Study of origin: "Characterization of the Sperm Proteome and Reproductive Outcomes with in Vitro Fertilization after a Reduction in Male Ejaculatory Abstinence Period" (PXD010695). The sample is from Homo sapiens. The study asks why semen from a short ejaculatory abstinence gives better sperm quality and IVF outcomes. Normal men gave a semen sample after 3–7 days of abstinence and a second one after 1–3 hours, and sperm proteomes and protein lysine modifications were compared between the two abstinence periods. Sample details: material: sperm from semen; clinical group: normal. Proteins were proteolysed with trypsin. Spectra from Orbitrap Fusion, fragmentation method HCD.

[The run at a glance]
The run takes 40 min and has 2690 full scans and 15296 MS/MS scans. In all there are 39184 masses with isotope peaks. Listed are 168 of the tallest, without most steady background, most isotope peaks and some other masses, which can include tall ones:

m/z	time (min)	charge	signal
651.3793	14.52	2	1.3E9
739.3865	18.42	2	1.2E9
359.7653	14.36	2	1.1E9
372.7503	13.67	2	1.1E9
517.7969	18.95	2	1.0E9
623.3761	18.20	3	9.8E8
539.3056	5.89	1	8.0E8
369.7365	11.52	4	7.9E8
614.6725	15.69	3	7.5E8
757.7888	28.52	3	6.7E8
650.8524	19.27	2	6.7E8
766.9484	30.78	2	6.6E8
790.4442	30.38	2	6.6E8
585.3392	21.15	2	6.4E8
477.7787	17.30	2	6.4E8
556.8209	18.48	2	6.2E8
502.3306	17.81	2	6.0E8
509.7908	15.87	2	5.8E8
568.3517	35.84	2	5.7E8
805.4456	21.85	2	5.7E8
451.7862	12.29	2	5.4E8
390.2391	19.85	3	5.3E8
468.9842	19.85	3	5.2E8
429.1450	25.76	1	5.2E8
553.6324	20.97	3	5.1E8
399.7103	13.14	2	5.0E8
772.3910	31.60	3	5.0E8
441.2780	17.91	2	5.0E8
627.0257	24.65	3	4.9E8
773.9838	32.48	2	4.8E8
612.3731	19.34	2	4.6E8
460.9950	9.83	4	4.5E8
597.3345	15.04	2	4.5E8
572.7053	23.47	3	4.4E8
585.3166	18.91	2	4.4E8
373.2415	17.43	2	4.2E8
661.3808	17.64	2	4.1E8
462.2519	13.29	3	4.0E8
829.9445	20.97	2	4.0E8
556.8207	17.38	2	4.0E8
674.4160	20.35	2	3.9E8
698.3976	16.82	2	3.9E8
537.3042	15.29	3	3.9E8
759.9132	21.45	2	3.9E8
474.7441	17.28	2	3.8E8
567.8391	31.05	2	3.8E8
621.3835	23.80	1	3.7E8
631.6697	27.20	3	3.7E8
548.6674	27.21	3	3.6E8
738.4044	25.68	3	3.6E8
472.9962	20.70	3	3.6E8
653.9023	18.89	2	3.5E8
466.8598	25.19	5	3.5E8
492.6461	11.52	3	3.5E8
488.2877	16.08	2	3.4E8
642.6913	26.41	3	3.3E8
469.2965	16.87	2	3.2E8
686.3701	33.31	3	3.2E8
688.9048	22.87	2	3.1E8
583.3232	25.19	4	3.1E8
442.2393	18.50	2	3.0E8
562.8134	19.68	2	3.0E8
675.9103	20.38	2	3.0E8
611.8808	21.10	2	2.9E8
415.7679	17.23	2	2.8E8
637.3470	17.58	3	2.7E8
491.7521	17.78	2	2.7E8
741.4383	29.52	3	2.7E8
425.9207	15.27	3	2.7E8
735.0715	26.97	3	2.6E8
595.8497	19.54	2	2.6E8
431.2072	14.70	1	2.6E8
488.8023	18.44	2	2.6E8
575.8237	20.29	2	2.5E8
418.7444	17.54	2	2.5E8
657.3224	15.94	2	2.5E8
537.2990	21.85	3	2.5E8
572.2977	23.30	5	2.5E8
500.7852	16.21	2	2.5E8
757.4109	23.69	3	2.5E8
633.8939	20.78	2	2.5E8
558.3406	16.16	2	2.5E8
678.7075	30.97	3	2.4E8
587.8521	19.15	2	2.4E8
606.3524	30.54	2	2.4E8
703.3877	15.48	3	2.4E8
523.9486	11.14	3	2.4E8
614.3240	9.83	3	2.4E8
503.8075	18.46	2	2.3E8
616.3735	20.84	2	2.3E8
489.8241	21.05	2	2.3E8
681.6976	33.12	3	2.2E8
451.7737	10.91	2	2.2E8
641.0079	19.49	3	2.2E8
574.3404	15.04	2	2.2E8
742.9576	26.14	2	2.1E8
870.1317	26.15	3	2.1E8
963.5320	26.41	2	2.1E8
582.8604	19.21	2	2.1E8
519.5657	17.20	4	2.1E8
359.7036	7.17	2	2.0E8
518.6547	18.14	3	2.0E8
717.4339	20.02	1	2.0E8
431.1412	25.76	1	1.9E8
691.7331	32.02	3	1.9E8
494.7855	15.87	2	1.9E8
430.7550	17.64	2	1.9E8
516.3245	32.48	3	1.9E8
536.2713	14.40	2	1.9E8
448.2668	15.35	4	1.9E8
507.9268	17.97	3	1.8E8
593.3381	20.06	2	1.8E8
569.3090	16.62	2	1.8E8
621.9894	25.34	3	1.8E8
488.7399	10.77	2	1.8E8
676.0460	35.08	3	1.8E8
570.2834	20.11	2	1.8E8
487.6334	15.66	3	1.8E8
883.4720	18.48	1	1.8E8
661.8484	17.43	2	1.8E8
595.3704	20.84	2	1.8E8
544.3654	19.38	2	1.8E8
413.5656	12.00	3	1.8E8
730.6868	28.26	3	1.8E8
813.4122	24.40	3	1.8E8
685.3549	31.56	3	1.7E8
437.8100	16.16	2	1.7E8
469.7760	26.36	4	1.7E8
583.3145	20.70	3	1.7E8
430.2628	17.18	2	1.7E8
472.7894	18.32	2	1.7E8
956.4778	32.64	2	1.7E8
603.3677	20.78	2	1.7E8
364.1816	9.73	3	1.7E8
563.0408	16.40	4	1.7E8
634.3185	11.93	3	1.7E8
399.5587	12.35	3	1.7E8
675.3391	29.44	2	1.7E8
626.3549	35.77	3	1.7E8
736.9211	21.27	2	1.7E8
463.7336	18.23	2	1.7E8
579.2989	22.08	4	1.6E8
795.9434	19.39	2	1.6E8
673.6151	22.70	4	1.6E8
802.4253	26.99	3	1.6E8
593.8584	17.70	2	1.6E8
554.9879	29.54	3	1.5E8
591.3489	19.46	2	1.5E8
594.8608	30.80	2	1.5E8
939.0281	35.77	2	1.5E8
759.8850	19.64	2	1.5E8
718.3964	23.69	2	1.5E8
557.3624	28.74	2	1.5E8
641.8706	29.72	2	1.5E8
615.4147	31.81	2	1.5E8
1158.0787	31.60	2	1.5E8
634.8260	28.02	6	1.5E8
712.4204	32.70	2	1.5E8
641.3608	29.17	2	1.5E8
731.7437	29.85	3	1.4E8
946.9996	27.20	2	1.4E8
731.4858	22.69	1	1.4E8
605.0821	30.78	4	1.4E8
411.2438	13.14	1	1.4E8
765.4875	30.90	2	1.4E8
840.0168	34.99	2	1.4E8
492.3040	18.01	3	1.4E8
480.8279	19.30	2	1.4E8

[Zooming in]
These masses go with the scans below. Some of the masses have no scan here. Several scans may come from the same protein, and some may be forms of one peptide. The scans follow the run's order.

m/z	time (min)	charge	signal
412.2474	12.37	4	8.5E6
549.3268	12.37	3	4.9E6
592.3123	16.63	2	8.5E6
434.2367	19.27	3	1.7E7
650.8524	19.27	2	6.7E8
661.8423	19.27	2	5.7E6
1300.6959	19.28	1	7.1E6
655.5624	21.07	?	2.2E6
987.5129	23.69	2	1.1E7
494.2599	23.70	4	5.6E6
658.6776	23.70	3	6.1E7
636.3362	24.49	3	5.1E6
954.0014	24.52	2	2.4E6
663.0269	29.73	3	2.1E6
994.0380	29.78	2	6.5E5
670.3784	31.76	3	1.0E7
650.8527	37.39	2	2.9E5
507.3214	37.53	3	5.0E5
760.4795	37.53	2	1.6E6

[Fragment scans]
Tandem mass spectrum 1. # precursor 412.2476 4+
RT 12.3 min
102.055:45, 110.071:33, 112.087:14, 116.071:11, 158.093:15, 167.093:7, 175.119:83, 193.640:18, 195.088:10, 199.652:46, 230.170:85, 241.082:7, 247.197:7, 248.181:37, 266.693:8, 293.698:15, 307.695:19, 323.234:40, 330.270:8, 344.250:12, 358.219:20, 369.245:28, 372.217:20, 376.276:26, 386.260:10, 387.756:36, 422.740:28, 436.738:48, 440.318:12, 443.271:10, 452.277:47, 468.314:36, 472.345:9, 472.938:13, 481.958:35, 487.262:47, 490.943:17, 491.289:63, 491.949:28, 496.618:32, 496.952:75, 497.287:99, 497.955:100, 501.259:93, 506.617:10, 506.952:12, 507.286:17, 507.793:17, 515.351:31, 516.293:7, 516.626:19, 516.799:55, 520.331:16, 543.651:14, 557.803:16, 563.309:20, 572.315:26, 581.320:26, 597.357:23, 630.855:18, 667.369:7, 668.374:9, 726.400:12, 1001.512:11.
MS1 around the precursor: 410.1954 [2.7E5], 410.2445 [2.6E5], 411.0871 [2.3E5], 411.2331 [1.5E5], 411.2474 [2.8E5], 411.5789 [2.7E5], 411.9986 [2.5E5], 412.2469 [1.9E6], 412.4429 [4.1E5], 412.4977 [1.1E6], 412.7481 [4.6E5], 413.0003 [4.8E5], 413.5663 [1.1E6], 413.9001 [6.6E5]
Assigned peaks:
mz,ion
175.12,y1 +R
266.69,y2++ +K(tmt)
323.23,y3++ +I
387.76,y4++ +E
452.28,y5++ +E
516.80,y6++ +E
581.32,y7++ +E
630.86,y8++ +V
193.64,b1++ +(tmt)-R
307.70,b3++ +VE
372.22,b4++ +E
436.74,b5++ +E
1001.51,b6 +E
501.26,b6++
557.80,b7++ +I
491.29,b8+++ +K(tmt)
158.09,y1-NH3
515.35,y2-NH3
443.27,y5-H2O++
507.79,y6-H2O++
572.32,y7-H2O++
468.31,b2-NH3
597.36,b3-NH3
726.40,b4-NH3
102.06,immonium E
112.09,immonium R-NH3
230.17,tag ion
Match: (tmt)-RVEEEEIK(tmt)R, probability 0.99
From: Dynein regulatory complex protein 1 (DRC1, Q96MC2)

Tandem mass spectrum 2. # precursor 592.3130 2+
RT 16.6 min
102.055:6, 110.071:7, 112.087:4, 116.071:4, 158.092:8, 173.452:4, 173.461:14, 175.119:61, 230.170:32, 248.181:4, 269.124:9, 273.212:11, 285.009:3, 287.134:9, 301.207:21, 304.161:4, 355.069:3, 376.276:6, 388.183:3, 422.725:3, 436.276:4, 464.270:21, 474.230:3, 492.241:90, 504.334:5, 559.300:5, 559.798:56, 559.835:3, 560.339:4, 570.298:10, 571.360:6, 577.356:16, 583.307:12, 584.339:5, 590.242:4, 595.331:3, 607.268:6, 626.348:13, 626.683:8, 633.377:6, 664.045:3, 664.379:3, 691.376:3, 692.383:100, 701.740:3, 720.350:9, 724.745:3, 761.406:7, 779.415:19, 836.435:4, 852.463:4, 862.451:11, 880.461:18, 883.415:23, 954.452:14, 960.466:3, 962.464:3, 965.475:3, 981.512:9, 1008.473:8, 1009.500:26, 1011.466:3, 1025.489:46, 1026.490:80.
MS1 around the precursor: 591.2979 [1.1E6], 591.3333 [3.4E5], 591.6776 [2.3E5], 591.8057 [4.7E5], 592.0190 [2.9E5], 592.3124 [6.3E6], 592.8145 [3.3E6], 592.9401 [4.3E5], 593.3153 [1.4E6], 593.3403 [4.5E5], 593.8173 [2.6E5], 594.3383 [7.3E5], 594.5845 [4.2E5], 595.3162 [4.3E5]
Assigned peaks:
mz,ion
175.12,y1 +R
304.16,y2 +E
492.24,y4 +ST
607.27,y5 +D
720.35,y6 +L
883.42,y7 +Y
301.21,b1 +(tmt)-A
464.27,b2 +Y
577.36,b3 +L
692.38,b4 +D
779.42,b5 +S
880.46,b6 +T
1009.50,b7 +E
158.09,y1-NH3
287.13,y2-NH3
388.18,y3-NH3
474.23,y4-H2O
590.24,y5-NH3
761.41,b5-H2O
862.45,b6-H2O
273.21,a1
436.28,a2
852.46,a6
981.51,a7
583.31,parent-H2O++
102.06,immonium E
112.09,immonium R-NH3
230.17,tag ion
Match: (tmt)-AYLDSTER, probability 0.99
From: Cullin-5 (CUL5, Q93034)

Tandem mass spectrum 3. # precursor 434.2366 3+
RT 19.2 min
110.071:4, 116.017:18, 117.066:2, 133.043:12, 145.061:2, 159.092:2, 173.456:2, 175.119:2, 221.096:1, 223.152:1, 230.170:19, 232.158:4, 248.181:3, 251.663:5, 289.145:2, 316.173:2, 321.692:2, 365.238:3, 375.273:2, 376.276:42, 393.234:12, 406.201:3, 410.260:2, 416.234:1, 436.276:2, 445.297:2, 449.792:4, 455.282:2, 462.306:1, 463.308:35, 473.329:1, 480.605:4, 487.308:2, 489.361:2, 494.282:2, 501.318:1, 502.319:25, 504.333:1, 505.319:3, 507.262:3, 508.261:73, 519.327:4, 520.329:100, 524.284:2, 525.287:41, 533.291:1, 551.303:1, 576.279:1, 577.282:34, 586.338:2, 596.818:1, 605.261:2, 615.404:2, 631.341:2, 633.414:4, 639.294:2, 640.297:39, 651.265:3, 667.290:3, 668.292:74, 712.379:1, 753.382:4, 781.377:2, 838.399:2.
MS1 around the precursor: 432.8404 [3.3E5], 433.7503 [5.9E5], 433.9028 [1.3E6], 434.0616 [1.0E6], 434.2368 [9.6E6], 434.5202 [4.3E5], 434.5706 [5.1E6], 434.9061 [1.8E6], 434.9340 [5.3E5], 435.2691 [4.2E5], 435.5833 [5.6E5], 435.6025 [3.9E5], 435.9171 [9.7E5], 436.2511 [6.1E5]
Assigned peaks:
mz,ion
376.28,y1 +K(tmt)
463.31,y2 +S
232.16,y2++
520.33,y3 +G
633.41,y4 +L
393.23,b1 +(tmt)-Y
508.26,b2 +D
668.29,b3 +C(cam)
781.38,b4 +L
838.40,b5 +G
445.30,y2-H2O
223.15,y2-H2O++
502.32,y3-H2O
251.66,y3-H2O++
615.40,y4-H2O
365.24,a1
640.30,a3
753.38,a4
117.07,int GS-CO
145.06,int GS
133.04,immonium C(cam)
230.17,tag ion
Match: (tmt)-YDC(cam)LGSK(tmt), probability 0.99
From: Outer dense fiber protein 1 (ODF1, Q14990)

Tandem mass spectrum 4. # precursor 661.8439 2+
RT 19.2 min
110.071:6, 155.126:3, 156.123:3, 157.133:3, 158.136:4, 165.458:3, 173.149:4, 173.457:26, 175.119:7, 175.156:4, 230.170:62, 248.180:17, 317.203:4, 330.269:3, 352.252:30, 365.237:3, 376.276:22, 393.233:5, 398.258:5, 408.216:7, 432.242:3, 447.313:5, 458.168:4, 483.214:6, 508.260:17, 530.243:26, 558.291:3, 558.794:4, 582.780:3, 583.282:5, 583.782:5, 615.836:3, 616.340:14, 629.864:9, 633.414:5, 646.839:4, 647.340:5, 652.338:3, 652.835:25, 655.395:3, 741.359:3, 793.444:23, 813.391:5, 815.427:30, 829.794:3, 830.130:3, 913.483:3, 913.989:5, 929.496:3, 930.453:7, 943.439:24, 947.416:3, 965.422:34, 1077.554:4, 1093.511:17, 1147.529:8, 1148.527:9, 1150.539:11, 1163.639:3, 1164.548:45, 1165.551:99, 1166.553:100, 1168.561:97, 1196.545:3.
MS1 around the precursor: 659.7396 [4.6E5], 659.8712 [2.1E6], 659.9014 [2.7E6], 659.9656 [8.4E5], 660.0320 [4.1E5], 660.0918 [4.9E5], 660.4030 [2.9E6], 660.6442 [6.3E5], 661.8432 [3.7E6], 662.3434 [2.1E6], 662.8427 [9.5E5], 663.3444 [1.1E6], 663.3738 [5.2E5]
Assigned peaks:
mz,ion
376.28,y1 +K(tmt)
633.41,y4 +LGS
793.44,y5 +C(cam)
930.45,y6 +D(na)
393.23,b1 +(tmt)-Y
530.24,b2 +D(na)
947.42,b6
365.24,a1
652.84,parent-H2O++
230.17,tag ion
Match: (tmt)-YDC(cam)LGSK(tmt) and a sodium ion in place of a proton (+21.982 Da), position not fixed by the fragments, probability 0.40
From: Outer dense fiber protein 1 (ODF1, Q14990), if the peptide is right

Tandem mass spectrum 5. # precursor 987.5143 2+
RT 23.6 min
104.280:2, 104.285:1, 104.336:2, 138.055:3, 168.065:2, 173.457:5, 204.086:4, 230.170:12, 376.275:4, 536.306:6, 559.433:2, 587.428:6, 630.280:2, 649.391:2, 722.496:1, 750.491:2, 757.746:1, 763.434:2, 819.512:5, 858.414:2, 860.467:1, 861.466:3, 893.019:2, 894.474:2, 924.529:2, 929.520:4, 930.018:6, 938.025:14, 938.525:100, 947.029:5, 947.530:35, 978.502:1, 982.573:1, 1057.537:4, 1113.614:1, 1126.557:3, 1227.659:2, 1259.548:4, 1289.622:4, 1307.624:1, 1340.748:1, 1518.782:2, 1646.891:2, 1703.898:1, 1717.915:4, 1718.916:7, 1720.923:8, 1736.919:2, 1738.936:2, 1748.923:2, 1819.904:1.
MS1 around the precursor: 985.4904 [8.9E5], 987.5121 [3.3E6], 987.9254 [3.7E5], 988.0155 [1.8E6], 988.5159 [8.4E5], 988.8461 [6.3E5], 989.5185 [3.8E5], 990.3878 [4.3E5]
Assigned peaks:
mz,ion
376.28,y1 +K(tmt)
536.31,y2 +C(cam)
649.39,y3 +I
763.43,y4 +N
894.47,y5 +M
1057.54,y6 +Y
587.43,b1 +(tmt)-K(tmt)
750.49,b2 +Y
1126.56,y7-H3PO4
1289.62,y8-H3PO4
819.51,b3-H3PO4
982.57,b4-H3PO4
1113.61,b5-H3PO4
1227.66,b6-H3PO4
1307.62,b6-H2O
1340.75,b7-H3PO4
559.43,a1
722.50,a2
938.53,parent-H3PO4++
978.50,parent-H2O++
230.17,tag ion
Match: (tmt)-K(tmt)YS(ph)YMNIC(cam)K(tmt), probability 0.99
From: Outer dense fiber protein 1 (ODF1, Q14990)

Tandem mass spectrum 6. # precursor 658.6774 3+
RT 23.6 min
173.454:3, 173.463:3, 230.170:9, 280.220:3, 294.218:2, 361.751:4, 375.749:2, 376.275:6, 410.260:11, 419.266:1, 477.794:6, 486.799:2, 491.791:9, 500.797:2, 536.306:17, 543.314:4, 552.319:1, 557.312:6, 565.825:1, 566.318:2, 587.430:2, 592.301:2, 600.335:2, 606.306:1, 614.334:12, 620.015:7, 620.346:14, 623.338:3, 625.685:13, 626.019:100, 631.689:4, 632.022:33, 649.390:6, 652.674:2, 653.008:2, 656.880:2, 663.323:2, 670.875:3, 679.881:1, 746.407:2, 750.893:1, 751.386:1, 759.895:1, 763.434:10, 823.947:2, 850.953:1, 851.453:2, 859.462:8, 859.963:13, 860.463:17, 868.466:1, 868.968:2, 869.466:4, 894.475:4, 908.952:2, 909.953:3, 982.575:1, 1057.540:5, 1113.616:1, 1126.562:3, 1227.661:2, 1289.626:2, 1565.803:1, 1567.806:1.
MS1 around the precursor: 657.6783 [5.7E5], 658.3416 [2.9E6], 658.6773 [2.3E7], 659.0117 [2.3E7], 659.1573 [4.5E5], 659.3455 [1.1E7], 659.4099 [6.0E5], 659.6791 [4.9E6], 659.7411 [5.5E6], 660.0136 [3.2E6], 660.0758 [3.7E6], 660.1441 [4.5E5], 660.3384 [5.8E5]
The same neutral mass as scan 5, in a different charge state and at about the same time. Recurring here: that scan's b1, y1, y2, y3, y4, y5 and y6.
Assigned peaks:
mz,ion
376.28,y1 +K(tmt)
536.31,y2 +C(cam)
649.39,y3 +I
763.43,y4 +N
894.48,y5 +M
1057.54,y6 +Y
587.43,b1 +(tmt)-K(tmt)
294.22,b1++
375.75,b2++ +Y
606.31,b5++ +S(ph)YM
663.32,b6++ +N
746.41,y4-NH3
1126.56,y7-H3PO4
1289.63,y8-H3PO4
410.26,b3-H3PO4++
982.58,b4-H3PO4
491.79,b4-H3PO4++
1113.62,b5-H3PO4
557.31,b5-H3PO4++
1227.66,b6-H3PO4
614.33,b6-H3PO4++
670.88,b7-H3PO4++
750.89,b8-H3PO4++
626.02,parent-H3PO4+++
652.67,parent-H2O+++
653.01,parent-NH3+++
230.17,tag ion
Match: (tmt)-K(tmt)YS(ph)YMNIC(cam)K(tmt), probability 0.99
From: Outer dense fiber protein 1 (ODF1, Q14990)

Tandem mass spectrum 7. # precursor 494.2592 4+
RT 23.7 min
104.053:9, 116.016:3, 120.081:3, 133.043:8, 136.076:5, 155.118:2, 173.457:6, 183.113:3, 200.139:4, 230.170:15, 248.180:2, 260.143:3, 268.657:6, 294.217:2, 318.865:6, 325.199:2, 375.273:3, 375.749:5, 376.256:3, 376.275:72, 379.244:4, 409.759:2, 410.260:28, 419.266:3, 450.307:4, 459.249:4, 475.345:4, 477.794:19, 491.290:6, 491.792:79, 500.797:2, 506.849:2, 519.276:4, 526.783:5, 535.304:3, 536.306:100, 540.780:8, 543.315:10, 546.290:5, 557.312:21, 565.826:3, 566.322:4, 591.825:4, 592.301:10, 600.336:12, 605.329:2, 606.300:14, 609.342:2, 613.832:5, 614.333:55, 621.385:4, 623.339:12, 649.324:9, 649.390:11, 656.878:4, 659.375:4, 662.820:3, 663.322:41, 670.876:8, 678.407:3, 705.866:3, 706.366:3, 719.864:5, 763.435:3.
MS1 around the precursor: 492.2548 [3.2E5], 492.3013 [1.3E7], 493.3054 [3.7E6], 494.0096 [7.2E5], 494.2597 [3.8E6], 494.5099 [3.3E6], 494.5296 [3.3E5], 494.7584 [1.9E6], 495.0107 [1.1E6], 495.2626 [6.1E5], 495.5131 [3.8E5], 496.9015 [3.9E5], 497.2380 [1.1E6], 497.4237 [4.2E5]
The same neutral mass as scan 6, in a different charge state and at about the same time. Recurring here: scan 6's b1++, b2++, b5++, b6++, y1, y2, y3 and y4.
Assigned peaks:
mz,ion
376.28,y1 +K(tmt)
536.31,y2 +C(cam)
268.66,y2++
649.39,y3 +I
325.20,y3++
763.44,y4 +N
294.22,b1++ +(tmt)-K(tmt)
375.75,b2++ +Y
459.25,b3++ +S(ph)
540.78,b4++ +Y
606.30,b5++ +M
663.32,b6++ +N
719.86,b7++ +I
519.28,y2-NH3
260.14,y2-NH3++
410.26,b3-H3PO4++
491.79,b4-H3PO4++
557.31,b5-H3PO4++
614.33,b6-H3PO4++
670.88,b7-H3PO4++
104.05,immonium M
133.04,immonium C(cam)
136.08,immonium Y
230.17,tag ion
Match: (tmt)-K(tmt)YS(ph)YMNIC(cam)K(tmt), probability 0.99
From: Outer dense fiber protein 1 (ODF1, Q14990)

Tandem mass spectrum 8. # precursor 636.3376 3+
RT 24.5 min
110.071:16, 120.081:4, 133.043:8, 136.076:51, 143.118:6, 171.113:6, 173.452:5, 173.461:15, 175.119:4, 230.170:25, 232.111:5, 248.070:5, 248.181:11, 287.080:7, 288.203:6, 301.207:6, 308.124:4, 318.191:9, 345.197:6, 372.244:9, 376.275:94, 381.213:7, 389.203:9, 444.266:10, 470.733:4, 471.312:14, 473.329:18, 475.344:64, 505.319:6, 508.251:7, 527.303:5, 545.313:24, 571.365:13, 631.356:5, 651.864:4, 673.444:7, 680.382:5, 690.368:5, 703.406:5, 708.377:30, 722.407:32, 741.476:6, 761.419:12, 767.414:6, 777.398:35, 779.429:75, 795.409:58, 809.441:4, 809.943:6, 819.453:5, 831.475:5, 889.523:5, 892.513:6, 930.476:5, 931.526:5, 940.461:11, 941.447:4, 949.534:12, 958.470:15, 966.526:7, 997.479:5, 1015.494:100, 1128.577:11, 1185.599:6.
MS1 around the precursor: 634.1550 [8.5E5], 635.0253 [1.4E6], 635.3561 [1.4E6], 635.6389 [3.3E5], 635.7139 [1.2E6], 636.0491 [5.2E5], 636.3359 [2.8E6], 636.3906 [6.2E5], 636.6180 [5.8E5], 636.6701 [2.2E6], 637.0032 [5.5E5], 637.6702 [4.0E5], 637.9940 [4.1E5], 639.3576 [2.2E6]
Assigned peaks:
mz,ion
376.28,y1 +K(tmt)
475.34,y2 +V
318.19,y3++ +C(cam)
722.41,y4 +S
779.43,y5 +G
892.51,y6 +L
949.53,y7 +G
345.20,b1 +(tmt)-D
444.27,b2 +V
545.31,b3 +T
708.38,b4 +Y
795.41,b5 +S
958.47,b6 +Y
1015.49,b7 +G
1128.58,b8 +L
1185.60,b9 +G
761.42,y5-H2O
381.21,y5-H2O++
931.53,y7-H2O
527.30,b3-H2O
690.37,b4-H2O
777.40,b5-H2O
940.46,b6-H2O
997.48,b7-H2O
680.38,a4
767.41,a5
930.48,a6
143.12,int GL-CO
171.11,int GL
248.07,int SC(cam)
308.12,int SYG
133.04,immonium C(cam)
136.08,immonium Y
230.17,tag ion
Match: (tmt)-DVTYSYGLGSC(cam)VK(tmt), probability 0.99
From: Outer dense fiber protein 1 (ODF1, Q14990)

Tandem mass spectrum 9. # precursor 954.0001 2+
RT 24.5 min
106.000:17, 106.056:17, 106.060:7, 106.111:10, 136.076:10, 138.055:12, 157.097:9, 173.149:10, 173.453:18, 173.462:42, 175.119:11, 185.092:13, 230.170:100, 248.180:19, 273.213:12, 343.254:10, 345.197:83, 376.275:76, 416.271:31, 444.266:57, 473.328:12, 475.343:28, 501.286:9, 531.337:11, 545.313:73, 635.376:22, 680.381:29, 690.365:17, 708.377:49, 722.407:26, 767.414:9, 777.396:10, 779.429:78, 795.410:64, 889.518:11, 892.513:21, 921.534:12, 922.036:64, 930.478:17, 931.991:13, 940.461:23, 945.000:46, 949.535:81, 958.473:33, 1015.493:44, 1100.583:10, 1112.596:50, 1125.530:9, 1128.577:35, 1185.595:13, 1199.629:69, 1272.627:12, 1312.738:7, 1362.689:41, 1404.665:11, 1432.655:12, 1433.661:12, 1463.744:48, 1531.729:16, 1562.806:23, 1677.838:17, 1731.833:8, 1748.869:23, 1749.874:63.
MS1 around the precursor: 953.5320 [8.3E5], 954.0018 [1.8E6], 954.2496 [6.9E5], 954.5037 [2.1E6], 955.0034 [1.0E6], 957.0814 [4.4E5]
Same neutral mass as scan 8, at another charge and at about the same time. The peaks in common include that scan's b8, b9, y1, y2, y4, y5, y6 and y7.
Assigned peaks:
mz,ion
376.28,y1 +K(tmt)
475.34,y2 +V
635.38,y3 +C(cam)
722.41,y4 +S
779.43,y5 +G
892.51,y6 +L
949.54,y7 +G
1112.60,y8 +Y
1199.63,y9 +S
1362.69,y10 +Y
1463.74,y11 +T
1562.81,y12 +V
345.20,b1 +(tmt)-D
444.27,b2 +V
545.31,b3 +T
708.38,b4 +Y
795.41,b5 +S
958.47,b6 +Y
1015.49,b7 +G
1128.58,b8 +L
1185.60,b9 +G
1272.63,b10 +S
1432.66,b11 +C(cam)
1531.73,b12 +V
690.37,b4-H2O
777.40,b5-H2O
940.46,b6-H2O
416.27,a2
680.38,a4
767.41,a5
930.48,a6
1100.58,a8
1404.67,a11
945.00,parent-H2O++
136.08,immonium Y
230.17,tag ion
1433.66,b11 isotope
Match: (tmt)-DVTYSYGLGSC(cam)VK(tmt), probability 0.99
From: Outer dense fiber protein 1 (ODF1, Q14990)

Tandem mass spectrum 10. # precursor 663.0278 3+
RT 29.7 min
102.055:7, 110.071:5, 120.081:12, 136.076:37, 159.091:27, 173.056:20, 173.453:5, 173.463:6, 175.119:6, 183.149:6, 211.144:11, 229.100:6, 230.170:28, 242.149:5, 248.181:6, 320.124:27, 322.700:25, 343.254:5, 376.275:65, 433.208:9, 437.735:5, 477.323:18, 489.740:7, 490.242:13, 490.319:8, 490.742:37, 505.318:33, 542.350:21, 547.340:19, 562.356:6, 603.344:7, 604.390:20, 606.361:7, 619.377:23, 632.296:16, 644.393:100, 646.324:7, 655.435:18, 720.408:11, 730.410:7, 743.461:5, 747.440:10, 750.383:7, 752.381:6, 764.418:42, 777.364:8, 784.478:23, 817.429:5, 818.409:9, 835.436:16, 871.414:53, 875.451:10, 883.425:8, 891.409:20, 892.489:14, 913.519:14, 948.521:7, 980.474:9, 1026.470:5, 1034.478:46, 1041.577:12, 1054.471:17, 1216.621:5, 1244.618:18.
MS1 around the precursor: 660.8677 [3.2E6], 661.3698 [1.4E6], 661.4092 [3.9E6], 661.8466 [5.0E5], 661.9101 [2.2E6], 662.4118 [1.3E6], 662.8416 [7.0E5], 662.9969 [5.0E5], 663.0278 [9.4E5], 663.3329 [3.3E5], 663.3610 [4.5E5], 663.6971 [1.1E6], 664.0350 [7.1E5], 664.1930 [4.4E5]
Assigned peaks:
mz,ion
376.28,y1 +K(tmt)
490.32,y2 +N
547.34,y3 +G
644.39,y4 +P
322.70,y4++
743.46,y5 +V
871.41,b6
1034.48,b7 +Y
1244.62,b9 +PL
1216.62,a9
102.06,immonium E
136.08,immonium Y
159.09,immonium W
230.17,tag ion
Match: (tmt)-EGPWGDYPLVPGNK(tmt), probability 0.99
From: Putative phospholipase B-like 2 (PLBD2, Q8NHP8)

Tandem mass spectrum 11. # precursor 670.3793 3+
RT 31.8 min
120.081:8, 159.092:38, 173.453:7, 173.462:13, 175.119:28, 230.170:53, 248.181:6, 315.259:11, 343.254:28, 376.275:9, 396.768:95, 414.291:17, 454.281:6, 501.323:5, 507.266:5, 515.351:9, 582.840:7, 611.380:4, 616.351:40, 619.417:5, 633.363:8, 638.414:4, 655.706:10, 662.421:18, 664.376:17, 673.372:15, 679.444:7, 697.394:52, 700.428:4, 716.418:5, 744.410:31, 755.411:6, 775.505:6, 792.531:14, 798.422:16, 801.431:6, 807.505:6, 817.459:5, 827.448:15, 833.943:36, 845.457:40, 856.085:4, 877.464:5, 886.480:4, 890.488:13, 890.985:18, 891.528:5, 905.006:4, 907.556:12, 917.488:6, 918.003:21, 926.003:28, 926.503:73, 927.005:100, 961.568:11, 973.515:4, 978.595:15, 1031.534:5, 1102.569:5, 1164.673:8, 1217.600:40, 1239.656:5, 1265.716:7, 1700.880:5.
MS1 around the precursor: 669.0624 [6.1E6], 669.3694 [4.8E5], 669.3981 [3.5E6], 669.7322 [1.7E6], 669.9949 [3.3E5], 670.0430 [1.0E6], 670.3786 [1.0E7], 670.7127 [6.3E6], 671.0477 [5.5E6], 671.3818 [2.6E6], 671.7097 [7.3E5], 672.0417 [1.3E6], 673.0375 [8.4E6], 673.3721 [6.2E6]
Assigned peaks:
mz,ion
175.12,y1 +R
679.44,y3 +FK(tmt)
792.53,y4 +I
396.77,y4++
907.56,y5 +D
454.28,y5++
978.60,y6 +A
1164.67,y7 +W
582.84,y7++
1265.72,y8 +T
633.36,y8++
697.39,y10++ +GA
798.42,y12++ +SD
833.94,y13++ +A
343.25,b1 +(tmt)-L
414.29,b2 +A
501.32,b3 +S
616.35,b4 +D
673.37,b5 +G
744.41,b6 +A
845.46,b7 +T
1031.53,b8 +W
1102.57,b9 +A
1217.60,b10 +D
918.00,b13++ +IFK(tmt)
515.35,y2-NH3
662.42,y3-NH3
775.51,y4-NH3
961.57,y6-NH3
827.45,b7-H2O
315.26,a1
716.42,a6
817.46,a7
664.38,parent-H2O+++
120.08,immonium F
159.09,immonium W
230.17,tag ion
Match: (tmt)-LASDGATWADIFK(tmt)R, probability 0.99
From: Putative phospholipase B-like 2 (PLBD2, Q8NHP8)

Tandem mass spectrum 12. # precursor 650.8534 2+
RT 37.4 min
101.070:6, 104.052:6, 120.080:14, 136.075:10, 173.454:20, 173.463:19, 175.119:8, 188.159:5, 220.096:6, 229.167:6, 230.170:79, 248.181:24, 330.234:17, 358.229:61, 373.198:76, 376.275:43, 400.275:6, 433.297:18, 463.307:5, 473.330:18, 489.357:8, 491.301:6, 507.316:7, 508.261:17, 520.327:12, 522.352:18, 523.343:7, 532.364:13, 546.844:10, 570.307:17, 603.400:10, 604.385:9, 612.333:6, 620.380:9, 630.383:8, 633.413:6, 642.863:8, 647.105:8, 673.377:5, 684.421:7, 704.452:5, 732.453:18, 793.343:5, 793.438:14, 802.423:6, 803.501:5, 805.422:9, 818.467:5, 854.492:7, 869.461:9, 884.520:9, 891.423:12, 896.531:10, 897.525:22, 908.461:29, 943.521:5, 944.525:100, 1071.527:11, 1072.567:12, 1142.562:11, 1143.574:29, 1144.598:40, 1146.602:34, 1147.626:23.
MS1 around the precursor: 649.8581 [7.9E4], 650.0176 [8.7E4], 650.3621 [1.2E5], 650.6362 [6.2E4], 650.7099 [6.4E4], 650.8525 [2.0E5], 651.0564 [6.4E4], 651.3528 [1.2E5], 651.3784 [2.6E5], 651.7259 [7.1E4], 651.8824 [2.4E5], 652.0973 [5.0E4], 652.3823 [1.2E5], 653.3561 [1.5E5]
Same neutral mass as scan 3, in a different charge state, but 18 min later. Shared peaks include that scan's b2, y1, y2, y3 and y4.
Assigned peaks:
mz,ion
376.28,y1 +K(tmt)
463.31,y2 +S
520.33,y3 +G
633.41,y4 +L
793.44,y5 +C(cam)
908.46,y6 +D
508.26,b2 +(tmt)-YD
136.08,immonium Y
230.17,tag ion
Match: (tmt)-YDC(cam)LGSK(tmt), probability 0.90
From: Outer dense fiber protein 1 (ODF1, Q14990)
Looks chimeric with: (tmt)-QPDEAVGK(tmt) (2+, m/z 651.38): y2 433.30, y3 532.36, b3 570.31, y4 603.40, b6 869.46, y7 944.53

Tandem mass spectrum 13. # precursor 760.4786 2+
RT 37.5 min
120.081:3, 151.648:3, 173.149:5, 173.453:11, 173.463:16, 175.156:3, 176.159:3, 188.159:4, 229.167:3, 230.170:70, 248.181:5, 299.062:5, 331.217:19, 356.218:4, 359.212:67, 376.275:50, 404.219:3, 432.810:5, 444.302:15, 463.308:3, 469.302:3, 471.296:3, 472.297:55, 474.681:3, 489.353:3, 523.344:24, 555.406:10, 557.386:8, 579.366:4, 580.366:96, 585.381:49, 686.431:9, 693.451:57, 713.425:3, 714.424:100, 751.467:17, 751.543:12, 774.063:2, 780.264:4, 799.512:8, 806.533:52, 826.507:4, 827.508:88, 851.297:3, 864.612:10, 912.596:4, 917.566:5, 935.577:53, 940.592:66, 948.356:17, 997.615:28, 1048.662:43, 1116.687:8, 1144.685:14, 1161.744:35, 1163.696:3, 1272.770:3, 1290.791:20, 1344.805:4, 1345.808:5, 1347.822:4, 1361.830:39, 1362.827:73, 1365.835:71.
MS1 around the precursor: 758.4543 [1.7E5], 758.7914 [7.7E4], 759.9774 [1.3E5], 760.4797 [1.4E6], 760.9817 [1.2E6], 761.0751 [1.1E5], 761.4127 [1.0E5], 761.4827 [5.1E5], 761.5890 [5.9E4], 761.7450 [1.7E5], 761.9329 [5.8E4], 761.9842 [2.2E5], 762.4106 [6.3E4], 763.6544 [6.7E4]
Assigned peaks:
mz,ion
376.28,y1 +K(tmt)
523.34,y2 +F
580.37,y3 +G
693.45,y4 +L
806.53,y5 +L
935.58,y6 +E
1048.66,y7 +L
1161.74,y8 +L
359.21,b1 +(tmt)-E
472.30,b2 +L
585.38,b3 +L
714.42,b4 +E
827.51,b5 +L
940.59,b6 +L
997.62,b7 +G
1144.69,b8 +F
917.57,y6-H2O
331.22,a1
444.30,a2
557.39,a3
686.43,a4
799.51,a5
912.60,a6
1116.69,a8
751.47,parent-H2O++
356.22,int LLE
469.30,int LLEL
120.08,immonium F
230.17,tag ion
Match: (tmt)-ELLELLGFK(tmt), probability 0.99
From: Glutathione S-transferase C-terminal domain-containing protein (GSTCD, Q8NEC7)

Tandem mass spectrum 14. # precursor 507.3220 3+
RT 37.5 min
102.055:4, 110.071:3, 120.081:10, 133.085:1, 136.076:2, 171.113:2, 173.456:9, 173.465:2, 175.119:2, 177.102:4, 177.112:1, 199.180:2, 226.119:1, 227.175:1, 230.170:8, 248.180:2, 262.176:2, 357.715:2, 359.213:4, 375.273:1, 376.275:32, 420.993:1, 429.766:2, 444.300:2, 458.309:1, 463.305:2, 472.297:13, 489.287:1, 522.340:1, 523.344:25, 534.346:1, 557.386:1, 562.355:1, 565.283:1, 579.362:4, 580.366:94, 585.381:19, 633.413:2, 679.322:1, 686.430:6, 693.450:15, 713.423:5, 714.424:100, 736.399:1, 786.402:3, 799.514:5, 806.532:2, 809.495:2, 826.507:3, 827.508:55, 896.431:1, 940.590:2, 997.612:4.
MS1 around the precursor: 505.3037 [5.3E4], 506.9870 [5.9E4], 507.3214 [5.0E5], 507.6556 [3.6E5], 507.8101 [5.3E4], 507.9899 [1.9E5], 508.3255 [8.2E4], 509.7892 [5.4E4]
The same neutral mass as scan 13, in a different charge state and at about the same time. Shared peaks include scan 13's b5, b6, b7, y1, y2, y3, y4 and y5.
Assigned peaks:
mz,ion
376.28,y1 +K(tmt)
523.34,y2 +F
262.18,y2++
580.37,y3 +G
693.45,y4 +L
806.53,y5 +L
359.21,b1 +(tmt)-E
472.30,b2 +L
585.38,b3 +L
714.42,b4 +E
827.51,b5 +L
940.59,b6 +L
997.61,b7 +G
562.36,y3-H2O
809.50,b5-H2O
444.30,a2
557.39,a3
686.43,a4
799.51,a5
171.11,int LG
199.18,int LL-CO
227.18,int LL
102.06,immonium E
120.08,immonium F
230.17,tag ion
Match: (tmt)-ELLELLGFK(tmt), probability 0.99
From: Glutathione S-transferase C-terminal domain-containing protein (GSTCD, Q8NEC7)

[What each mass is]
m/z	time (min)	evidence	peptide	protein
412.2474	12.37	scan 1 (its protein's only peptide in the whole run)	(tmt)-RVEEEEIK(tmt)R	DRC1 (rests on one peptide)
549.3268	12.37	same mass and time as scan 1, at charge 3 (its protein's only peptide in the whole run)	(tmt)-RVEEEEIK(tmt)R	DRC1 (rests on one peptide)
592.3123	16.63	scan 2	(tmt)-AYLDSTER	CUL5
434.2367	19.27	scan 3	(tmt)-YDC(cam)LGSK(tmt)	ODF1
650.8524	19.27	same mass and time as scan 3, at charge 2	(tmt)-YDC(cam)LGSK(tmt)	ODF1
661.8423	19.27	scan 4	(tmt)-YDC(cam)LGSK(tmt) with a sodium ion in place of a proton (+21.982 Da) (unlocalised) (only a guess)	ODF1, if the peptide is right
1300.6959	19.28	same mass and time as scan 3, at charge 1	(tmt)-YDC(cam)LGSK(tmt)	ODF1
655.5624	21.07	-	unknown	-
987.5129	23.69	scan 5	(tmt)-K(tmt)YS(ph)YMNIC(cam)K(tmt)	ODF1
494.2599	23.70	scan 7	(tmt)-K(tmt)YS(ph)YMNIC(cam)K(tmt)	ODF1
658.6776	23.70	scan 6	(tmt)-K(tmt)YS(ph)YMNIC(cam)K(tmt)	ODF1
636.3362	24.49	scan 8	(tmt)-DVTYSYGLGSC(cam)VK(tmt)	ODF1
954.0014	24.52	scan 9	(tmt)-DVTYSYGLGSC(cam)VK(tmt)	ODF1
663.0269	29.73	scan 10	(tmt)-EGPWGDYPLVPGNK(tmt)	PLBD2
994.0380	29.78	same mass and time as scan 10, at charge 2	(tmt)-EGPWGDYPLVPGNK(tmt)	PLBD2
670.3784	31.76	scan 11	(tmt)-LASDGATWADIFK(tmt)R	PLBD2
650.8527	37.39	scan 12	(tmt)-YDC(cam)LGSK(tmt)	ODF1
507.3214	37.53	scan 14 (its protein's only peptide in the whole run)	(tmt)-ELLELLGFK(tmt)	GSTCD (rests on one peptide)
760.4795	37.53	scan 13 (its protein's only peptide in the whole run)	(tmt)-ELLELLGFK(tmt)	GSTCD (rests on one peptide)

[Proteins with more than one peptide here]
- Scans 3, 5, 6, 7, 8, 9 and 12: 3 peptides of Outer dense fiber protein 1 (ODF1, Q14990). These scans cover residues 158-173 and 185-197 of its 250 residues. Scan 4 may belong here too.
- Scans 10 and 11: 2 peptides of Putative phospholipase B-like 2 (PLBD2, Q8NHP8). These scans cover residues 283-296 and 355-368 of its 589 residues.